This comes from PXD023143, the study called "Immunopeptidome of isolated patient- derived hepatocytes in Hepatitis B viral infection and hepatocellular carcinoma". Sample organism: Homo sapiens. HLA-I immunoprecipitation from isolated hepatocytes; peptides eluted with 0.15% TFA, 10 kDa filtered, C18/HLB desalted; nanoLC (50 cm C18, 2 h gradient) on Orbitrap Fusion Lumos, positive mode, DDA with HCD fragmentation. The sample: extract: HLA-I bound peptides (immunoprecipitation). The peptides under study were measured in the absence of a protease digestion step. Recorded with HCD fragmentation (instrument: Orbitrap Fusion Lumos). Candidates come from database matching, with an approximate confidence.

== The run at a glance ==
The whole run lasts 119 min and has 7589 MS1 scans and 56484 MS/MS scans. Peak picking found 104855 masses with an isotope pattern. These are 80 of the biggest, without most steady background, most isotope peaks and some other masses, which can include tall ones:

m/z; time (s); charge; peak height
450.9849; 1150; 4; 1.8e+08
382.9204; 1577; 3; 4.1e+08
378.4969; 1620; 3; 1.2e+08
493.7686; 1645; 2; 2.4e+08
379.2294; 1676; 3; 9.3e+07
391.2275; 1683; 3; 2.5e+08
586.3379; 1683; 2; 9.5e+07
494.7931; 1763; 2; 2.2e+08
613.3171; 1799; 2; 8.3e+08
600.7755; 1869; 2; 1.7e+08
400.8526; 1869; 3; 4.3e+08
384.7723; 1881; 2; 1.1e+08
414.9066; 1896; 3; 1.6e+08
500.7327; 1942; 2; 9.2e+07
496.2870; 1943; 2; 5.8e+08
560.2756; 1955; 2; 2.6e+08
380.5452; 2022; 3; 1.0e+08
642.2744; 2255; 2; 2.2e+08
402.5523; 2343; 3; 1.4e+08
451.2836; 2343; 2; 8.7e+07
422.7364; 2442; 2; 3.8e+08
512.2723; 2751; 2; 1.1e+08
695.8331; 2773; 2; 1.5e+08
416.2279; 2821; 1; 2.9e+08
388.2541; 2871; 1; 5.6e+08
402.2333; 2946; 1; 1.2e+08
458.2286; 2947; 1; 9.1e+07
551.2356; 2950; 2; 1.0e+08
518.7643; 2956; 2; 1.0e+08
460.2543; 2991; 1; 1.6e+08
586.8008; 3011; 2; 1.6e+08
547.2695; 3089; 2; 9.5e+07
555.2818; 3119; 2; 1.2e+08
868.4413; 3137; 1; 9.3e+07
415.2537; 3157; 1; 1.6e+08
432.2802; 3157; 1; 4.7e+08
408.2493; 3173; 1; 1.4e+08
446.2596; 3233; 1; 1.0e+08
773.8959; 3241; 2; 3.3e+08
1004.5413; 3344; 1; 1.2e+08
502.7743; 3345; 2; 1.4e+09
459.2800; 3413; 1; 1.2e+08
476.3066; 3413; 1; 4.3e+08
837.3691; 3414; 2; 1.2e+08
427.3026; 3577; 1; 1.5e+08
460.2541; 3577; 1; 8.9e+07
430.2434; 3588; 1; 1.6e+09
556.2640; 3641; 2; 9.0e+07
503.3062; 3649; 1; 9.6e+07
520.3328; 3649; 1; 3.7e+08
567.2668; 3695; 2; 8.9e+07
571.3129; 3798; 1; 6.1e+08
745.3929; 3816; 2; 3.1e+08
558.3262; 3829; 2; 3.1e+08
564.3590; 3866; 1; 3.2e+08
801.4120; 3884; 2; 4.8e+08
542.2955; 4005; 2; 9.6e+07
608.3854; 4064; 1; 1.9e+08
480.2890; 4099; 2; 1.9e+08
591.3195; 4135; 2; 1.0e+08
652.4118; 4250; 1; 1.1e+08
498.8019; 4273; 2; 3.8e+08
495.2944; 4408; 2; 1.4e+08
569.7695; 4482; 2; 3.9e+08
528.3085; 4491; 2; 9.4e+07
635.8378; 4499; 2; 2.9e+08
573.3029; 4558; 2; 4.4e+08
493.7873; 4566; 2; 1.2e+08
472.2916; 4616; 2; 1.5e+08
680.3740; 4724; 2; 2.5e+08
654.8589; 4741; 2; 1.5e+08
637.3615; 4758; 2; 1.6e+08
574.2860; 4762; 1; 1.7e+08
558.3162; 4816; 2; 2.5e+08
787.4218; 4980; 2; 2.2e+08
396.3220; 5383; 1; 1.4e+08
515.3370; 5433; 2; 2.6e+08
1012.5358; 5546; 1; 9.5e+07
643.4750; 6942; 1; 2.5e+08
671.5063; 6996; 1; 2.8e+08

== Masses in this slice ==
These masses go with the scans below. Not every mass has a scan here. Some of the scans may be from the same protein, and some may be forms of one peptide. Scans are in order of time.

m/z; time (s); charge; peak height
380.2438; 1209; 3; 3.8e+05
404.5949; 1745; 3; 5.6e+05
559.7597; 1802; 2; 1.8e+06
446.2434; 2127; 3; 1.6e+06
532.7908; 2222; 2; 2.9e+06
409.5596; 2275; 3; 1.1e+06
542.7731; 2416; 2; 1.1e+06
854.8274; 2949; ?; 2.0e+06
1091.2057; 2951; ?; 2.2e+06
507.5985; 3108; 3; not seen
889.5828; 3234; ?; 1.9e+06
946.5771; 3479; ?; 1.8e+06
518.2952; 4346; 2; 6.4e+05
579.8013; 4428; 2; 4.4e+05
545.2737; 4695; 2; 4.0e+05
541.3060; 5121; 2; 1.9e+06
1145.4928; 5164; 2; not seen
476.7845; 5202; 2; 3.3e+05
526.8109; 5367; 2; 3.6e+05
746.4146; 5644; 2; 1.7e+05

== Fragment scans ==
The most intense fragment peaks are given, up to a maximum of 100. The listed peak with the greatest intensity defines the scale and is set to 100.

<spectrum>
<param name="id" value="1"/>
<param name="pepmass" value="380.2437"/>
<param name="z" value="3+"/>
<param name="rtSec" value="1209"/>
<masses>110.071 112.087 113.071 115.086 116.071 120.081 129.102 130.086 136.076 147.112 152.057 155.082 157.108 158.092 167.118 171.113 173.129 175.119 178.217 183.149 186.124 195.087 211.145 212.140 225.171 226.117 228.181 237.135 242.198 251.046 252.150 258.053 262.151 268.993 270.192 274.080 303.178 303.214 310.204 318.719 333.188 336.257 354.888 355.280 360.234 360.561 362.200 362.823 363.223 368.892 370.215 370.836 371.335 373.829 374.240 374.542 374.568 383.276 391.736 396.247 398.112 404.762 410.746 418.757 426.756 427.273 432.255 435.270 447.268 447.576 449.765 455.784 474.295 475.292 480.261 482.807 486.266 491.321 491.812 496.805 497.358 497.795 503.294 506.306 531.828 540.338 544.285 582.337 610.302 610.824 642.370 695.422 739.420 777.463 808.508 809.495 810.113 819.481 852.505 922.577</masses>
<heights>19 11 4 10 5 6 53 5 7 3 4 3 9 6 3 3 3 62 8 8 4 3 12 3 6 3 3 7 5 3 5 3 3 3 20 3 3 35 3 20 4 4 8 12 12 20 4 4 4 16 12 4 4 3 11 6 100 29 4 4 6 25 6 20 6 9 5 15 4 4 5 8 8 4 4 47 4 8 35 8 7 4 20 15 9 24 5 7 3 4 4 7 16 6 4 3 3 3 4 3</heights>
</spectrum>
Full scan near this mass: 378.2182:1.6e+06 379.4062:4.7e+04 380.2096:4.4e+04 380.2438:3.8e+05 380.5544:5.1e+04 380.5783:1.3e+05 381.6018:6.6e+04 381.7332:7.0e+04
Top candidate: RLLPRAEKR 99%
Marked peaks:
| m/z | ion |
|---|---|
| 112.087 | imm. R-NH3 |
| 157.108 | y1-H2O |
| 158.092 | y1-NH3 |
| 175.119 | y1 |
| 183.149 | int(LP-CO) |
| 211.145 | int(LP) |
| 242.198 | a2 |
| 252.150 | y4^2 |
| 270.192 | b2 |
| 303.214 | y2 |
| 310.204 | b5-NH3^2 |
| 318.719 | b5^2 |
| 355.280 | a3 |
| 370.215 | y6-NH3^2 |
| 374.240 | p-H2O^3 |
| 374.568 | p-NH3^3 |
| 383.276 | b3 |
| 418.757 | b7^2 |
| 426.756 | y7-NH3^2 |
| 432.255 | y3 |
| 435.270 | y7^2 |
| 474.295 | b8-NH3^2 |
| 482.807 | b8^2 |
| 486.266 | y4-NH3 |
| 491.812 | y8^2 |
| 503.294 | y4 |
| 582.337 | int(PRAEK) |
| 642.370 | y5-NH3 |
| 739.420 | y6-NH3 |
| 819.481 | b7-NH3 |
| 852.505 | y7-NH3 |

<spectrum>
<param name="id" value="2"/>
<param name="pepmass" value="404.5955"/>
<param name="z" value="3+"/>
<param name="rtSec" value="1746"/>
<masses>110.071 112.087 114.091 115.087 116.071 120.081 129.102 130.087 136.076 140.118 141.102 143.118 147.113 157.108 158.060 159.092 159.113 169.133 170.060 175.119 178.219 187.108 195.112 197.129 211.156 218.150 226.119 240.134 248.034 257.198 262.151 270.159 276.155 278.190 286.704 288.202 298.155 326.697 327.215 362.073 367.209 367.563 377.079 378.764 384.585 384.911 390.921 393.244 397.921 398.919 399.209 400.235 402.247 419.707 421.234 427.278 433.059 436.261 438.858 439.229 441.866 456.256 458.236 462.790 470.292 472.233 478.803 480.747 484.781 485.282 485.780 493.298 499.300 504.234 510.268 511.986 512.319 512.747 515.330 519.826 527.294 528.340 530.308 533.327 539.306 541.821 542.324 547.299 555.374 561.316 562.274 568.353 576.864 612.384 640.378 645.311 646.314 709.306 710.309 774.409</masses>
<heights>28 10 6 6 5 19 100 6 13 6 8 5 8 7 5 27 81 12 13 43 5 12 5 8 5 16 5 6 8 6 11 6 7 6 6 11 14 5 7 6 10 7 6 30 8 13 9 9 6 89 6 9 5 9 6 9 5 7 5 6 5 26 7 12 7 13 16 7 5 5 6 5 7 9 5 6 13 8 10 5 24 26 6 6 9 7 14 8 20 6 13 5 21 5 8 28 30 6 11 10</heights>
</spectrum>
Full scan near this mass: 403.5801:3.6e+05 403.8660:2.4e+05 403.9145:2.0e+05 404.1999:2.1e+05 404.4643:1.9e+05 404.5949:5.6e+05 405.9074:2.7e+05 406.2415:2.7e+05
Top candidate: RVAEALKRLR 99%
Marked peaks:
| m/z | ion |
|---|---|
| 112.087 | imm. R-NH3 |
| 120.081 | b2-NH3^2 |
| 157.108 | y1-H2O |
| 175.119 | y1 |
| 278.190 | y4-NH3^2 |
| 286.704 | y4^2 |
| 288.202 | y2 |
| 327.215 | b3 |
| 378.764 | y6^2 |
| 398.919 | p-NH3^3 |
| 427.278 | y3-NH3 |
| 439.229 | b4-NH3 |
| 456.256 | b4 |
| 462.790 | b8^2 |
| 470.292 | y8-NH3^2 |
| 478.803 | y8^2 |
| 499.300 | a5 |
| 510.268 | b5-NH3 |
| 519.826 | y9-NH3^2 |
| 527.294 | b5 |
| 528.340 | y9^2 |
| 555.374 | y4-NH3 |
| 612.384 | a6 |
| 640.378 | b6 |

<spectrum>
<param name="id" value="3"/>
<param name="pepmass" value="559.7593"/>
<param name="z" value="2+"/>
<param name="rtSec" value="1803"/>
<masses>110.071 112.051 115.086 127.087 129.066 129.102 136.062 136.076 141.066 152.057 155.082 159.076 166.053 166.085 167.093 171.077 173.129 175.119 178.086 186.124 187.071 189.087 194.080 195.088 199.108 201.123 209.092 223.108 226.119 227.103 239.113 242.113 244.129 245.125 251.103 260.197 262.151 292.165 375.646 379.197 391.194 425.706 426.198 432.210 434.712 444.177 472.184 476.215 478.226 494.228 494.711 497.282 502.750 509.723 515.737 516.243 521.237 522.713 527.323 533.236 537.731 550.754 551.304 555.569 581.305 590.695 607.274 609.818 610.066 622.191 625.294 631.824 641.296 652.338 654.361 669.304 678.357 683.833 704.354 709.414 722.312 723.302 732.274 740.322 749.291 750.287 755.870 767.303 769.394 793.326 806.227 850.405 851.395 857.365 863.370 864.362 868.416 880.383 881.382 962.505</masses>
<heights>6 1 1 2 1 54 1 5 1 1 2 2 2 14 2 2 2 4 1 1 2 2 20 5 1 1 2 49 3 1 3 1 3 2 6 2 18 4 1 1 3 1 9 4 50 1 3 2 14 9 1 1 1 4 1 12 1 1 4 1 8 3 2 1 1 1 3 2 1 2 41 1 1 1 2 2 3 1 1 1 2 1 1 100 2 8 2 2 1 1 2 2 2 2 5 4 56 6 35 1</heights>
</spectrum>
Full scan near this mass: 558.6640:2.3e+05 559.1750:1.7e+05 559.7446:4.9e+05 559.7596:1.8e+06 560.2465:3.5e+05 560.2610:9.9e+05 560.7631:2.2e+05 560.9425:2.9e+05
Top candidate: SYKDFSESR 99%
Marked peaks:
| m/z | ion |
|---|---|
| 136.076 | imm. Y |
| 175.119 | y1 |
| 223.108 | a2 |
| 244.129 | int(KD) |
| 245.125 | y2-NH3 |
| 251.103 | b2 |
| 262.151 | y2 |
| 292.165 | int(YK) |
| 379.197 | b3 |
| 391.194 | y3 |
| 425.706 | y7-H2O^2 |
| 426.198 | y7-NH3^2 |
| 434.712 | y7^2 |
| 476.215 | b4-H2O |
| 478.226 | y4 |
| 494.228 | b4 |
| 516.243 | y8^2 |
| 550.754 | p-H2O^2 |
| 625.294 | y5 |
| 641.296 | b5 |
| 722.312 | y6-H2O |
| 723.302 | y6-NH3 |
| 740.322 | y6 |
| 850.405 | y7-H2O |
| 851.395 | y7-NH3 |
| 857.365 | b7 |
| 868.416 | y7 |

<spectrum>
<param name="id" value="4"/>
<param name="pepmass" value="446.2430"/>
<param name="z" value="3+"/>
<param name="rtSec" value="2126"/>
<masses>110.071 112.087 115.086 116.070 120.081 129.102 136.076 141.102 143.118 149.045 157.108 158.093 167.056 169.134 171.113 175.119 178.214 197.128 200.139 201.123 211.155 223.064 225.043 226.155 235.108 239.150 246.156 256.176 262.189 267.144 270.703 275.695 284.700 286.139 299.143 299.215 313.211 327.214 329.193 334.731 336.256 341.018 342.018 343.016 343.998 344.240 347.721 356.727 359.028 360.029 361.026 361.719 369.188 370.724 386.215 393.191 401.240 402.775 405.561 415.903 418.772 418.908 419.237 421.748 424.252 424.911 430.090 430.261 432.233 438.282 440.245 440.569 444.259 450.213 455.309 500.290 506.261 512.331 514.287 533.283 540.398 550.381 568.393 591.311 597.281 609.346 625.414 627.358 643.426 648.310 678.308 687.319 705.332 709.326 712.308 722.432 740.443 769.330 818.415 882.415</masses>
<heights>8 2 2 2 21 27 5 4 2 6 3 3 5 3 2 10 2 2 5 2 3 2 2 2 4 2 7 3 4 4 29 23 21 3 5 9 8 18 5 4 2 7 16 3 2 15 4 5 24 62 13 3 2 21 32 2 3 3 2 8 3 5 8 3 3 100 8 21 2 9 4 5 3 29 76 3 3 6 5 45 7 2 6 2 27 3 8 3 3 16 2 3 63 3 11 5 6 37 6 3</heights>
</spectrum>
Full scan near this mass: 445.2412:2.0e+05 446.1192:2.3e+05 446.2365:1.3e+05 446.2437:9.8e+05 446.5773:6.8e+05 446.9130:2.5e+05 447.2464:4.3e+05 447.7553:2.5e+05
Top candidate: RVAKIGDFGM(ox)AR 99%
Marked peaks:
| m/z | ion |
|---|---|
| 112.087 | imm. R-NH3 |
| 120.081 | b2-NH3^2 |
| 157.108 | y1-H2O |
| 158.093 | y1-NH3 |
| 175.119 | y1 |
| 239.150 | b2-NH3 |
| 246.156 | y2 |
| 256.176 | b2 |
| 267.144 | y5-CH4SO^2 |
| 275.695 | b5-H2O^2 |
| 284.700 | b5^2 |
| 286.139 | int(IGD) |
| 299.143 | y5^2 |
| 313.211 | b6^2 |
| 327.214 | b3 |
| 329.193 | y3-CH4SO |
| 361.719 | b7-H2O^2 |
| 370.724 | b7^2 |
| 386.215 | y4-CH4SO |
| 393.191 | y3 |
| 424.911 | p-CH4SO^3 |
| 438.282 | b4-NH3 |
| 440.569 | p-NH3^3 |
| 444.259 | b8^2 |
| 450.213 | y4 |
| 455.309 | b4 |
| 533.283 | y5-CH4SO |
| 540.398 | a5 |
| 550.381 | b5-H2O |
| 568.393 | b5 |
| 597.281 | y5 |
| 625.414 | b6 |
| 648.310 | y6-CH4SO |
| 705.332 | y7-CH4SO |
| 712.308 | y6 |
| 722.432 | b7-H2O |
| 740.443 | b7 |
| 769.330 | y7 |
| 818.415 | y8-CH4SO |
| 882.415 | y8 |

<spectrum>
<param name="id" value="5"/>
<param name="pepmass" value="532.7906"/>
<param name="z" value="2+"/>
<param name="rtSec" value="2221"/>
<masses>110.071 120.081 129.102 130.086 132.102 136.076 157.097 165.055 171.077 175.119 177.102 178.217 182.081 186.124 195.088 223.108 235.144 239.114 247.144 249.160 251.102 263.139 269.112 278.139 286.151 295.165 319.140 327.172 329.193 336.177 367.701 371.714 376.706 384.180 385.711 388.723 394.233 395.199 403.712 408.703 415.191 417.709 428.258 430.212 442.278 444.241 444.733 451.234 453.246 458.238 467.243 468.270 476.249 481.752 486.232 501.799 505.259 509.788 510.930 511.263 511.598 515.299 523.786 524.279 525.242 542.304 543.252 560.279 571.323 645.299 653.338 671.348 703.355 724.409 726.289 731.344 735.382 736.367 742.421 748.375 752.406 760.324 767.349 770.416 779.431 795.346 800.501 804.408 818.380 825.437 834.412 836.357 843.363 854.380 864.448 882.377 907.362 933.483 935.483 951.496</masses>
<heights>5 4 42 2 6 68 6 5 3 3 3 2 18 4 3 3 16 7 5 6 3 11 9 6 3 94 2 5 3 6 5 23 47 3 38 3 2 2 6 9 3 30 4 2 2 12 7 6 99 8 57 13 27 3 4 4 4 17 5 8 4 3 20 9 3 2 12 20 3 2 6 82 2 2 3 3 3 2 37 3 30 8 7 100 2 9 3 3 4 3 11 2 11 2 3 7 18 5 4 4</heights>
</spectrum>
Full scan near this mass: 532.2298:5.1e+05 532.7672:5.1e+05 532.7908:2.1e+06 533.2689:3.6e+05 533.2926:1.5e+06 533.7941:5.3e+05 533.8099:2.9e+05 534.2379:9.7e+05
Top candidate: EREAGKVYL 99%
Marked peaks:
| m/z | ion |
|---|---|
| 132.102 | y1 |
| 136.076 | imm. Y |
| 186.124 | int(GK) |
| 235.144 | int(VY-CO) |
| 263.139 | int(VY) |
| 286.151 | b2 |
| 295.165 | y2 |
| 327.172 | b6-H2O^2 |
| 336.177 | b6^2 |
| 376.706 | b7-H2O^2 |
| 385.711 | b7^2 |
| 394.233 | y3 |
| 415.191 | b3 |
| 458.238 | b8-H2O^2 |
| 467.243 | b8^2 |
| 468.270 | y8^2 |
| 486.232 | b4 |
| 523.786 | p-H2O^2 |
| 524.279 | p-NH3^2 |
| 525.242 | b5-H2O |
| 543.252 | b5 |
| 653.338 | b6-H2O |
| 671.348 | b6 |
| 742.421 | a7 |
| 752.406 | b7-H2O |
| 770.416 | b7 |
| 779.431 | y7 |
| 933.483 | b8 |
Probable second peptide in the scan: GVM(ox)DRGYSY, 2+, precursor 532.23. Ions: b2 157.097, y1 182.081, y2 269.112, y5 645.299, y6 760.324, b7 795.346, b8 882.377, y7 907.362

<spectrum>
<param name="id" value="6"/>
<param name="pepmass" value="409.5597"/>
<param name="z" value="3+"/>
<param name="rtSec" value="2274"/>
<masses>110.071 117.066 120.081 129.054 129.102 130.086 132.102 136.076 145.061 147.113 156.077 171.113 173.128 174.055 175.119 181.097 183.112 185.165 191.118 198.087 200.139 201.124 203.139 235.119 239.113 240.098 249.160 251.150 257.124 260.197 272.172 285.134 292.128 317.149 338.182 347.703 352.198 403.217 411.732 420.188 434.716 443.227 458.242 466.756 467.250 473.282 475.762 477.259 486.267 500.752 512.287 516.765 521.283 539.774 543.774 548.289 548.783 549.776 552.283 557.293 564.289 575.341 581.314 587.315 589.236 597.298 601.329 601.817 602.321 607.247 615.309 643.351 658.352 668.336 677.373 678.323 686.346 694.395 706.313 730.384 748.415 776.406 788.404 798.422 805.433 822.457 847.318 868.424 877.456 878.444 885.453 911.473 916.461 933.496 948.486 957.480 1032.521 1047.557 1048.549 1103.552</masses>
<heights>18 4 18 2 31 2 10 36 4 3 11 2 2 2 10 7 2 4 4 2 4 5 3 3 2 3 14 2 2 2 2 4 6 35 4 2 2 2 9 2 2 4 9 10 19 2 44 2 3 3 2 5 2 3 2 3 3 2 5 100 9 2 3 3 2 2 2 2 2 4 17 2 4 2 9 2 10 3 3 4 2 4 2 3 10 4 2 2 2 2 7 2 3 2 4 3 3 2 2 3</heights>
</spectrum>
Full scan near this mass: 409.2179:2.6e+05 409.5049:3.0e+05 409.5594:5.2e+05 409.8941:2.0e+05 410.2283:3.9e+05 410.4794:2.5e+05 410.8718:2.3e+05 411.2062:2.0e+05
Top candidate: IYQQLSRYR 99%
Marked peaks:
| m/z | ion |
|---|---|
| 136.076 | imm. Y |
| 173.128 | int(LS-CO) |
| 175.119 | y1 |
| 183.112 | int(LS-H2O) |
| 201.124 | int(LS) |
| 249.160 | a2 |
| 257.124 | int(QQ) |
| 292.128 | int(YQ) |
| 338.182 | y2 |
| 347.703 | y5^2 |
| 403.217 | y6-NH3^2 |
| 411.732 | y6^2 |
| 420.188 | int(YQQ) |
| 466.756 | y7-H2O^2 |
| 467.250 | y7-NH3^2 |
| 475.762 | y7^2 |
| 477.259 | y3-NH3 |
| 548.289 | y8-H2O^2 |
| 548.783 | y8-NH3^2 |
| 557.293 | y8^2 |
| 564.289 | y4-NH3 |
| 581.314 | y4 |
| 677.373 | y5-NH3 |
| 694.395 | y5 |
| 805.433 | y6-NH3 |
| 822.457 | y6 |
| 933.496 | y7-NH3 |

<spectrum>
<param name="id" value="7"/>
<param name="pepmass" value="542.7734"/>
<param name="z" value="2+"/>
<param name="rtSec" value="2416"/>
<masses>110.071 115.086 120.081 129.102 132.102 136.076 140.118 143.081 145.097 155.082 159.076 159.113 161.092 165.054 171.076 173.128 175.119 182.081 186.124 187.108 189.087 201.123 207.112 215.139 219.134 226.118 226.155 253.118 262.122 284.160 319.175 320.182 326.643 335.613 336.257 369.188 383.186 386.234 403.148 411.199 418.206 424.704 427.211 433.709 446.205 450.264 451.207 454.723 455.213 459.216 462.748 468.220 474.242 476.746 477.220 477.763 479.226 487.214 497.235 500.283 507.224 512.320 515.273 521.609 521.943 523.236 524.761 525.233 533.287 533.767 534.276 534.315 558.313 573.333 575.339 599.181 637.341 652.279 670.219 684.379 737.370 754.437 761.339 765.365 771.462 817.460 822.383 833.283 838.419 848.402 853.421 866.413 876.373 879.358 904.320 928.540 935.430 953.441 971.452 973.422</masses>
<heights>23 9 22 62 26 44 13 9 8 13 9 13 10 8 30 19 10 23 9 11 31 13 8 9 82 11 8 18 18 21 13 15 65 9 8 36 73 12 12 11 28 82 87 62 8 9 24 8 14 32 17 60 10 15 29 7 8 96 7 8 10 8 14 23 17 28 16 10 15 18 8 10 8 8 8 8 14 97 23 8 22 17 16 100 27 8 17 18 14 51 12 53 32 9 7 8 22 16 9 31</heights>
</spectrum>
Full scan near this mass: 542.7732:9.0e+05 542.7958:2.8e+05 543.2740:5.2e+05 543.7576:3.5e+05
Top candidate: HRNDELTSL 99%
Marked peaks:
| m/z | ion |
|---|---|
| 110.071 | imm. H |
| 132.102 | y1 |
| 161.092 | int(TS-CO) |
| 171.076 | int(TS-H2O) |
| 189.087 | int(TS) |
| 201.123 | y2-H2O |
| 215.139 | int(LT) |
| 219.134 | y2 |
| 253.118 | b4-H2O^2 |
| 262.122 | b4^2 |
| 320.182 | y3 |
| 326.643 | b5^2 |
| 383.186 | b6^2 |
| 424.704 | b7-H2O^2 |
| 433.709 | b7^2 |
| 468.220 | b8-H2O^2 |
| 474.242 | y8^2 |
| 477.220 | b8^2 |
| 523.236 | b4 |
| 533.767 | p-H2O^2 |
| 652.279 | b5 |
| 737.370 | a6 |
| 765.365 | b6 |
| 838.419 | a7 |
| 848.402 | b7-H2O |
| 866.413 | b7 |
| 935.430 | b8-H2O |
| 953.441 | b8 |

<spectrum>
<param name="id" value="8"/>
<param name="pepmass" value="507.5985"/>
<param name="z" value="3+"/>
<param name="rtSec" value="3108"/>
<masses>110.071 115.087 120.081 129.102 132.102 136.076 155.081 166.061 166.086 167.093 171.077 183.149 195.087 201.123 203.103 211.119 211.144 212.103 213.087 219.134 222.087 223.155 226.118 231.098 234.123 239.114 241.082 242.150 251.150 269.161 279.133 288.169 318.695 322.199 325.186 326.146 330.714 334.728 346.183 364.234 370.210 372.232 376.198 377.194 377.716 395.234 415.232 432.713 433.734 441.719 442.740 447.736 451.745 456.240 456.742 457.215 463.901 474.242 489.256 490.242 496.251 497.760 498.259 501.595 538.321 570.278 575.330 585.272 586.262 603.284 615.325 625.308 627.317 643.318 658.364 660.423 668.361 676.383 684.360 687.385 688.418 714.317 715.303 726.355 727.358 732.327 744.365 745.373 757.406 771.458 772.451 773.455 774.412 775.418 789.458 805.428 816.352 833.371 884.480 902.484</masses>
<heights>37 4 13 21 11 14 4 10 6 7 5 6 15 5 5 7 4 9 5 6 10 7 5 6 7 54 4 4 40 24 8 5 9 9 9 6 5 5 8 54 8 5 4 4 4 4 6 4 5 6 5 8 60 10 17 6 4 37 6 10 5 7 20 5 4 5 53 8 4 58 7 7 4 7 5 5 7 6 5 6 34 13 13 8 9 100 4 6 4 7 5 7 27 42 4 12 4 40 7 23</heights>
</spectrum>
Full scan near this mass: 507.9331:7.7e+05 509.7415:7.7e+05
Top candidate: none found

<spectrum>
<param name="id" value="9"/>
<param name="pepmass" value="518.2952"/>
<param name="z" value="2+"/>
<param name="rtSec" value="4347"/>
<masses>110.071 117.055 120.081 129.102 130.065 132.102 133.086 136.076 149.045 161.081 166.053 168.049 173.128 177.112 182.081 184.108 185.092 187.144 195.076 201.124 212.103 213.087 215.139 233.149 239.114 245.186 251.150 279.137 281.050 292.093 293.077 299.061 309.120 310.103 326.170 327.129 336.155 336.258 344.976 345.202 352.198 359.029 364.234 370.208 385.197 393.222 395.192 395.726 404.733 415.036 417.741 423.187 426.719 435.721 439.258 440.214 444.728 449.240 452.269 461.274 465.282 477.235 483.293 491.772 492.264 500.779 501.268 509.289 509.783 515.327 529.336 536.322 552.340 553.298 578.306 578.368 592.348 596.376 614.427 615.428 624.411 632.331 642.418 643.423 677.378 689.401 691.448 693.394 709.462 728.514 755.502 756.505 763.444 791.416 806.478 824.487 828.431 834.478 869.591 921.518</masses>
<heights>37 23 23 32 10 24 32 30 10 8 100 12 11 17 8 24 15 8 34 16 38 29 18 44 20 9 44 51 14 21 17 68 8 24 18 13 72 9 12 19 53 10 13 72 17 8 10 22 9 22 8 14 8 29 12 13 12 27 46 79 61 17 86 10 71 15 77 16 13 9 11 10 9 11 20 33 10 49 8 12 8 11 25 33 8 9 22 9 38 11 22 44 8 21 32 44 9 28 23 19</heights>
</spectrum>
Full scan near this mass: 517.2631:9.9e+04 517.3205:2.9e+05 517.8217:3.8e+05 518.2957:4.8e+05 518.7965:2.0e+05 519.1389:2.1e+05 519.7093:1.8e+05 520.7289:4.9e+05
Top candidate: NPDLLLHTL 99%
Marked peaks:
| m/z | ion |
|---|---|
| 110.071 | imm. H |
| 132.102 | y1 |
| 184.108 | a2 |
| 195.076 | b2-NH3 |
| 212.103 | b2 |
| 215.139 | y2-H2O |
| 233.149 | y2 |
| 309.120 | b3-H2O |
| 310.103 | b3-NH3 |
| 326.170 | int(PDL) |
| 327.129 | b3 |
| 352.198 | y3-H2O |
| 364.234 | int(LLH) |
| 370.208 | y3 |
| 393.222 | b7-H2O^2 |
| 423.187 | b4-NH3 |
| 439.258 | int(PDLL) |
| 440.214 | b4 |
| 452.269 | y8-H2O^2 |
| 461.274 | y8^2 |
| 465.282 | y4-H2O |
| 483.293 | y4 |
| 509.289 | p-H2O^2 |
| 509.783 | p-NH3^2 |
| 552.340 | int(PDLLL) |
| 553.298 | b5 |
| 578.368 | y5-H2O |
| 596.376 | y5 |
| 689.401 | int(PDLLLH) |
| 691.448 | y6-H2O |
| 709.462 | y6 |
| 806.478 | y7-H2O |
| 824.487 | y7 |

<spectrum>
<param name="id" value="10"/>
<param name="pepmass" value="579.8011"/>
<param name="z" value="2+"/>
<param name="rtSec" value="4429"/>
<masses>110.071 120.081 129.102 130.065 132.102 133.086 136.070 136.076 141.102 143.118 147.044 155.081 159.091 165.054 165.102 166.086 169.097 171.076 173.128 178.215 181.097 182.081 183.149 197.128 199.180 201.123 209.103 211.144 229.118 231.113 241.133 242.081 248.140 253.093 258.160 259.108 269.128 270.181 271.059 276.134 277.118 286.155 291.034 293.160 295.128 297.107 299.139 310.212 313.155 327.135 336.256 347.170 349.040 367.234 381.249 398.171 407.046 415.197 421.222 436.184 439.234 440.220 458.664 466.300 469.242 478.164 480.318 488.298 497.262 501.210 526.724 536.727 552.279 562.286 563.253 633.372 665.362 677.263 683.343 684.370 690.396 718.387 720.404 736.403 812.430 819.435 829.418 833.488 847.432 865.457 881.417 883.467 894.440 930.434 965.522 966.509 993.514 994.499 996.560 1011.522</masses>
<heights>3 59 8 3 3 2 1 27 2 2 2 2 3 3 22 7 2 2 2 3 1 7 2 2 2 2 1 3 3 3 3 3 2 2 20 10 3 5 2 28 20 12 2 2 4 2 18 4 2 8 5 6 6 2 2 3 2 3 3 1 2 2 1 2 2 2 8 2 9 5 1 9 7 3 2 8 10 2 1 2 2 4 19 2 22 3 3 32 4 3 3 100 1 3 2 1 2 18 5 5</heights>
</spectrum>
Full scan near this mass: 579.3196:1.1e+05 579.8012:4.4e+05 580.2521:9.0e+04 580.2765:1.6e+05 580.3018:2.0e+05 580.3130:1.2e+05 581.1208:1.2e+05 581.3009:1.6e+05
Top candidate: FQAFLRTEF 99%
Marked peaks:
| m/z | ion |
|---|---|
| 120.081 | imm. F |
| 166.086 | y1 |
| 248.140 | a2 |
| 259.108 | b2-NH3 |
| 276.134 | b2 |
| 277.118 | y2-H2O |
| 295.128 | y2 |
| 347.170 | b3 |
| 488.298 | int(AFLR) |
| 497.262 | b8^2 |
| 552.279 | y4 |
| 665.362 | y5 |
| 812.430 | y6 |
| 865.457 | y7-H2O |
| 883.467 | y7 |
| 965.522 | a8 |
| 993.514 | b8 |
| 994.499 | y8-NH3 |
| 1011.522 | y8 |

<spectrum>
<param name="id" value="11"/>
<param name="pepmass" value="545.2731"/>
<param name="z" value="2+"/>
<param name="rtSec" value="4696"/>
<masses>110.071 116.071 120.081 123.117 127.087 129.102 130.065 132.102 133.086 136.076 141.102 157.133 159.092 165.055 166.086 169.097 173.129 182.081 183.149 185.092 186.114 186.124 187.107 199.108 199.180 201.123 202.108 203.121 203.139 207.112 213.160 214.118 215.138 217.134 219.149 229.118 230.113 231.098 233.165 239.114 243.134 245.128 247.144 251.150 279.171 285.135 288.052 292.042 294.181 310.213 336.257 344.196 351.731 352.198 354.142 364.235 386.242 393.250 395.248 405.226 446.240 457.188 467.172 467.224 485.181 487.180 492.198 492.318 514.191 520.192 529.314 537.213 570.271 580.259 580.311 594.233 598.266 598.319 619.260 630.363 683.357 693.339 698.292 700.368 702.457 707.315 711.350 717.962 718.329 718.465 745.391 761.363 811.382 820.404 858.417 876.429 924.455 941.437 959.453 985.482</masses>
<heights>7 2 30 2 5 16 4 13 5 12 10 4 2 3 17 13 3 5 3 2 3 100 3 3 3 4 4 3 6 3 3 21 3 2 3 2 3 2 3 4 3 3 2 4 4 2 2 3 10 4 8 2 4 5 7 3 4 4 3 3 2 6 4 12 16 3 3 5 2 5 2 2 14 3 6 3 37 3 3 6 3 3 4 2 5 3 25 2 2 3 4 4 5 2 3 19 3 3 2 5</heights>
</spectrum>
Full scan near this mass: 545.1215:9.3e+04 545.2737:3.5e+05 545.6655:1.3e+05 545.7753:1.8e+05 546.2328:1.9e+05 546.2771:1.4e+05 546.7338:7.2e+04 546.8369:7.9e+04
Top candidate: NVMDTHLLF 99%
Marked peaks:
| m/z | ion |
|---|---|
| 110.071 | imm. H |
| 120.081 | imm. F |
| 166.086 | y1 |
| 186.124 | a2 |
| 214.118 | b2 |
| 279.171 | y2 |
| 352.198 | int(THL) |
| 354.142 | int(DTH) |
| 364.235 | int(HLL) |
| 467.224 | int(DTHL) |
| 485.181 | int(MDTH) |
| 529.314 | y4 |
| 630.363 | y5 |
| 698.292 | b6 |
| 745.391 | y6 |
| 811.382 | b7 |
| 858.417 | y7-H2O |
| 876.429 | y7 |
| 924.455 | b8 |

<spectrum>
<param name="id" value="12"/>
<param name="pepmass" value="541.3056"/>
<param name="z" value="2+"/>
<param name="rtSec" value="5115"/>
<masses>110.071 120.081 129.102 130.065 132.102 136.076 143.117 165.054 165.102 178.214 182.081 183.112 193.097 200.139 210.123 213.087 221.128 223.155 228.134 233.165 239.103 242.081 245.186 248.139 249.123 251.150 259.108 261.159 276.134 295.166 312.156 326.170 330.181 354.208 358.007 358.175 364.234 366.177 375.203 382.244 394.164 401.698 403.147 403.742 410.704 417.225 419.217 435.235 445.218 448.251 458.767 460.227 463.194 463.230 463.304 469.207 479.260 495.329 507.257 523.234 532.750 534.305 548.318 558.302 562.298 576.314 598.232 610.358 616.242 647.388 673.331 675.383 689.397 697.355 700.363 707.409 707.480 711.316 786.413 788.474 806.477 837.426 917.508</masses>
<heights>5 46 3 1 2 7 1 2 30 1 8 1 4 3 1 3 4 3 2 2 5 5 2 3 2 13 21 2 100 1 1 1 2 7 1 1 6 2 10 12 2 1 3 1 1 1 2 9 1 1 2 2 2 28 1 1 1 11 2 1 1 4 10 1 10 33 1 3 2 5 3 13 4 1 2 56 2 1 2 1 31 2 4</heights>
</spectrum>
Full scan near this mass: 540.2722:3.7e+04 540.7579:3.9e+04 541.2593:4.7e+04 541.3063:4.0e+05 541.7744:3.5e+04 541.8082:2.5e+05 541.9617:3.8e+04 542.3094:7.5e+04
Top candidate: QFVPLDHLL 75%
Marked peaks:
| m/z | ion |
|---|---|
| 110.071 | imm. H |
| 120.081 | imm. F |
| 132.102 | y1 |
| 223.155 | int(HL-CO) |
| 245.186 | y2 |
| 248.139 | a2 |
| 251.150 | int(HL) |
| 259.108 | b2-NH3 |
| 276.134 | b2 |
| 326.170 | int(PLD) |
| 354.208 | y6^2 |
| 358.175 | b3-NH3 |
| 364.234 | y3-H2O |
| 366.177 | int(LDH) |
| 375.203 | b3 |
| 382.244 | y3 |
| 403.742 | y7^2 |
| 410.704 | b7-NH3^2 |
| 419.217 | b7^2 |
| 463.230 | int(PLDH) |
| 479.260 | y4-H2O |
| 576.314 | int(PLDHL) |
| 610.358 | y5 |
| 689.397 | y6-H2O |
| 700.363 | b6 |
| 707.409 | y6 |
| 788.474 | y7-H2O |
| 806.477 | y7 |
| 837.426 | b7 |

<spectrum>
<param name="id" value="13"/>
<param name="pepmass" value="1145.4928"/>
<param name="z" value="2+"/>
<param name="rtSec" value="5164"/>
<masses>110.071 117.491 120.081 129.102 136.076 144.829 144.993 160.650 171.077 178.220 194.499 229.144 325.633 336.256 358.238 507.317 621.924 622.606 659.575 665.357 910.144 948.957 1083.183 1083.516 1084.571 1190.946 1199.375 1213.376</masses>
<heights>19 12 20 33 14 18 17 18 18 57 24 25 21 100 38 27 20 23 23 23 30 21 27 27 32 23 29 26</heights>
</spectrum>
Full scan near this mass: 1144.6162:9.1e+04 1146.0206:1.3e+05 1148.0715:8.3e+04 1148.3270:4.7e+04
Top candidate: unidentified

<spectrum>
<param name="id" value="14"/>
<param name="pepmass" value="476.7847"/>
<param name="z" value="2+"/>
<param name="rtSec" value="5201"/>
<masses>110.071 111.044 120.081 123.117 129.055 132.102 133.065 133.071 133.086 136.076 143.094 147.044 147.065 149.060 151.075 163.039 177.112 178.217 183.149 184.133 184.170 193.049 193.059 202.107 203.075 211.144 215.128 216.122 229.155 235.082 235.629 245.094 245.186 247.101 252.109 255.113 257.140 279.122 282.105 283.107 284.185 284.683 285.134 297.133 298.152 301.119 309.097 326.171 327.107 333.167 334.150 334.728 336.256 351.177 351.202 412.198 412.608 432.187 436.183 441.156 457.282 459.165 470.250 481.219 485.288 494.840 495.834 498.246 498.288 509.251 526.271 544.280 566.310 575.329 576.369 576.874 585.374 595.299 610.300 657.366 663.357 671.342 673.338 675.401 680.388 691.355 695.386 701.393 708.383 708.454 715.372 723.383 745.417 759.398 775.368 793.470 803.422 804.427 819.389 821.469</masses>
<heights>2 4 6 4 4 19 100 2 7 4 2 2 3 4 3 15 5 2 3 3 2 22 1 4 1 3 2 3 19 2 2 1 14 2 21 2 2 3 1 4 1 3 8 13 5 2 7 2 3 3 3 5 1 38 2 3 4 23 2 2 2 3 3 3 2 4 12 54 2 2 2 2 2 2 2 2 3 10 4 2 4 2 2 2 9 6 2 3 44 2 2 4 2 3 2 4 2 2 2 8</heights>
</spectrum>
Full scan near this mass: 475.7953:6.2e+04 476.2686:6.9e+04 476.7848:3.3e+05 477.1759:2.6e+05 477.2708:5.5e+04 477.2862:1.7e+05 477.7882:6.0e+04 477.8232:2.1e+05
Top candidate: NHVFPLLL 99%
Marked peaks:
| m/z | ion |
|---|---|
| 110.071 | imm. H |
| 120.081 | imm. F |
| 132.102 | y1 |
| 235.082 | b2-NH3 |
| 245.186 | y2 |
| 252.109 | b2 |
| 298.152 | b5^2 |
| 333.167 | b3-H2O |
| 334.150 | b3-NH3 |
| 351.177 | b3 |
| 457.282 | int(VFPL) |
| 470.250 | a4 |
| 481.219 | b4-NH3 |
| 498.246 | b4 |
| 595.299 | b5 |
| 680.388 | a6 |
| 691.355 | b6-NH3 |
| 708.383 | b6 |
| 793.470 | a7 |
| 821.469 | b7 |

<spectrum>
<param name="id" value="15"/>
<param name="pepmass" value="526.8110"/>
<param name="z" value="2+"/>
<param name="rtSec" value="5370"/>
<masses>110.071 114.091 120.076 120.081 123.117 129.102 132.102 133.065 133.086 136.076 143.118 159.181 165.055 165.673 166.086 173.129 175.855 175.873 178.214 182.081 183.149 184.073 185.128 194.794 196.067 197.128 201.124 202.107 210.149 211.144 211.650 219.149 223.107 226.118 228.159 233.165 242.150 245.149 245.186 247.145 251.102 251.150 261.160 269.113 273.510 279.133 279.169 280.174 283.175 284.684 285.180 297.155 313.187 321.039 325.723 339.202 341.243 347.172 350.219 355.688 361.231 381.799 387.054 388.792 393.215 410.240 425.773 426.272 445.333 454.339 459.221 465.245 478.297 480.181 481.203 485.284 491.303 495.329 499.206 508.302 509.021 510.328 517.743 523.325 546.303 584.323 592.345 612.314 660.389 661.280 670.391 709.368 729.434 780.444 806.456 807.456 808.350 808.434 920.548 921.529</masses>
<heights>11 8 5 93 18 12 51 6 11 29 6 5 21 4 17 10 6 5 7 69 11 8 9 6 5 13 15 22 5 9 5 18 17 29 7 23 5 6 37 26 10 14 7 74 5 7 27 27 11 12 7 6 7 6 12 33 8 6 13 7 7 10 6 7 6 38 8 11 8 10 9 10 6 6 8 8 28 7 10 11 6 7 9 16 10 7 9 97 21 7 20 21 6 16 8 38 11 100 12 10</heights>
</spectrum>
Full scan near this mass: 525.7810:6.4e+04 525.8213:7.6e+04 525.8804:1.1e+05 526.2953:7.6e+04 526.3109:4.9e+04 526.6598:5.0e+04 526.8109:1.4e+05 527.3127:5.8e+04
Top candidate: IHVDFPVIL 99%
Marked peaks:
| m/z | ion |
|---|---|
| 110.071 | imm. H |
| 114.091 | y1-H2O |
| 120.081 | imm. F |
| 132.102 | y1 |
| 245.186 | y2 |
| 251.150 | b2 |
| 350.219 | b3 |
| 459.221 | int(VDFP) |
| 465.245 | b4 |
| 584.323 | a5 |
| 612.314 | b5 |
| 709.368 | b6 |
| 780.444 | a7 |
| 808.434 | b7 |

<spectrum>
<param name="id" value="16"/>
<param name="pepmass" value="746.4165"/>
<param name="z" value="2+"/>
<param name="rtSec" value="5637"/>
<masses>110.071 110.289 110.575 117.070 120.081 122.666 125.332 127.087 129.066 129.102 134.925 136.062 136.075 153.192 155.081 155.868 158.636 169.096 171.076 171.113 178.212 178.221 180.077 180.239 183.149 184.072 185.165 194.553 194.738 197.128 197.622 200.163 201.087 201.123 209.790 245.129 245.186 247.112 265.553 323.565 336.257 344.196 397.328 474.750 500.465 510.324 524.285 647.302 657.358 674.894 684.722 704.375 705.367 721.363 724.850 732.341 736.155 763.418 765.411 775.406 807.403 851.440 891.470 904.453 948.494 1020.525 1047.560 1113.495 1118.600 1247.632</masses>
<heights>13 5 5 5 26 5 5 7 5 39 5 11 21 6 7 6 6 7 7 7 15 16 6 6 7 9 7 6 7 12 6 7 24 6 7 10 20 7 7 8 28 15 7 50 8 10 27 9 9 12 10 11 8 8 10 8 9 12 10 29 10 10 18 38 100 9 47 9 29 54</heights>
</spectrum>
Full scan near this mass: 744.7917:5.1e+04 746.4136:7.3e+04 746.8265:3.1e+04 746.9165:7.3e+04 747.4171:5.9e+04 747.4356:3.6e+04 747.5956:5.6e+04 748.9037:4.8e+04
Top candidate: FPVPPPGAQGVAELL 99%
Marked peaks:
| m/z | ion |
|---|---|
| 120.081 | imm. F |
| 245.129 | b2 |
| 245.186 | y2 |
| 344.196 | b3 |
| 763.418 | b8 |
| 891.470 | b9 |
| 948.494 | b10 |
| 1047.560 | b11 |
| 1118.600 | b12 |
| 1247.632 | b13 |

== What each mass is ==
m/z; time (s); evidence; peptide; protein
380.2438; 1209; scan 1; RLLPRAEKR; HNRNPL
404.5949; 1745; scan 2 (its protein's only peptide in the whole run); RVAEALKRLR; AVPI1 (rests on one peptide)
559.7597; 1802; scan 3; SYKDFSESR; HNRNPL
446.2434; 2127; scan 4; RVAKIGDFGM(ox)AR; LTK (or a close relative)
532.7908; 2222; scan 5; EREAGKVYL; CBFB
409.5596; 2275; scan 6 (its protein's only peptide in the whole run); IYQQLSRYR; CRY2 (or a close relative) (rests on one peptide)
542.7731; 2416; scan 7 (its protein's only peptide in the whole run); HRNDELTSL; HOOK1 (rests on one peptide)
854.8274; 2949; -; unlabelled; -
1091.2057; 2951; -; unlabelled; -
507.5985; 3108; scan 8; unlabelled; -
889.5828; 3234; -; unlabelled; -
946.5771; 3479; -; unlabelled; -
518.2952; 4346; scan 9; NPDLLLHTL; IPO8
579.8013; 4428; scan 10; FQAFLRTEF; RGS3
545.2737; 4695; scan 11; NVMDTHLLF; GLYCTK
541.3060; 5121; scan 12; QFVPLDHLL (uncertain); -
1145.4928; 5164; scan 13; unlabelled; -
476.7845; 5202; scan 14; NHVFPLLL; IPO8
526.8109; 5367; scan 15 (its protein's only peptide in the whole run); IHVDFPVIL; TUSC2 (rests on one peptide)
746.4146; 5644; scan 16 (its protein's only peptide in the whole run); FPVPPPGAQGVAELL; MCAT (rests on one peptide)

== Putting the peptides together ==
- Scans 1 and 3: 2 peptides of Heterogeneous nuclear ribonucleoprotein L (HNRNPL, P14866). These scans cover residues 4-12 and 473-481 of its 589 residues.
- Scans 9 and 14: 2 peptides of Importin-8 (IPO8, O15397). These scans cover residues 460-467 and 793-801 of its 1037 residues.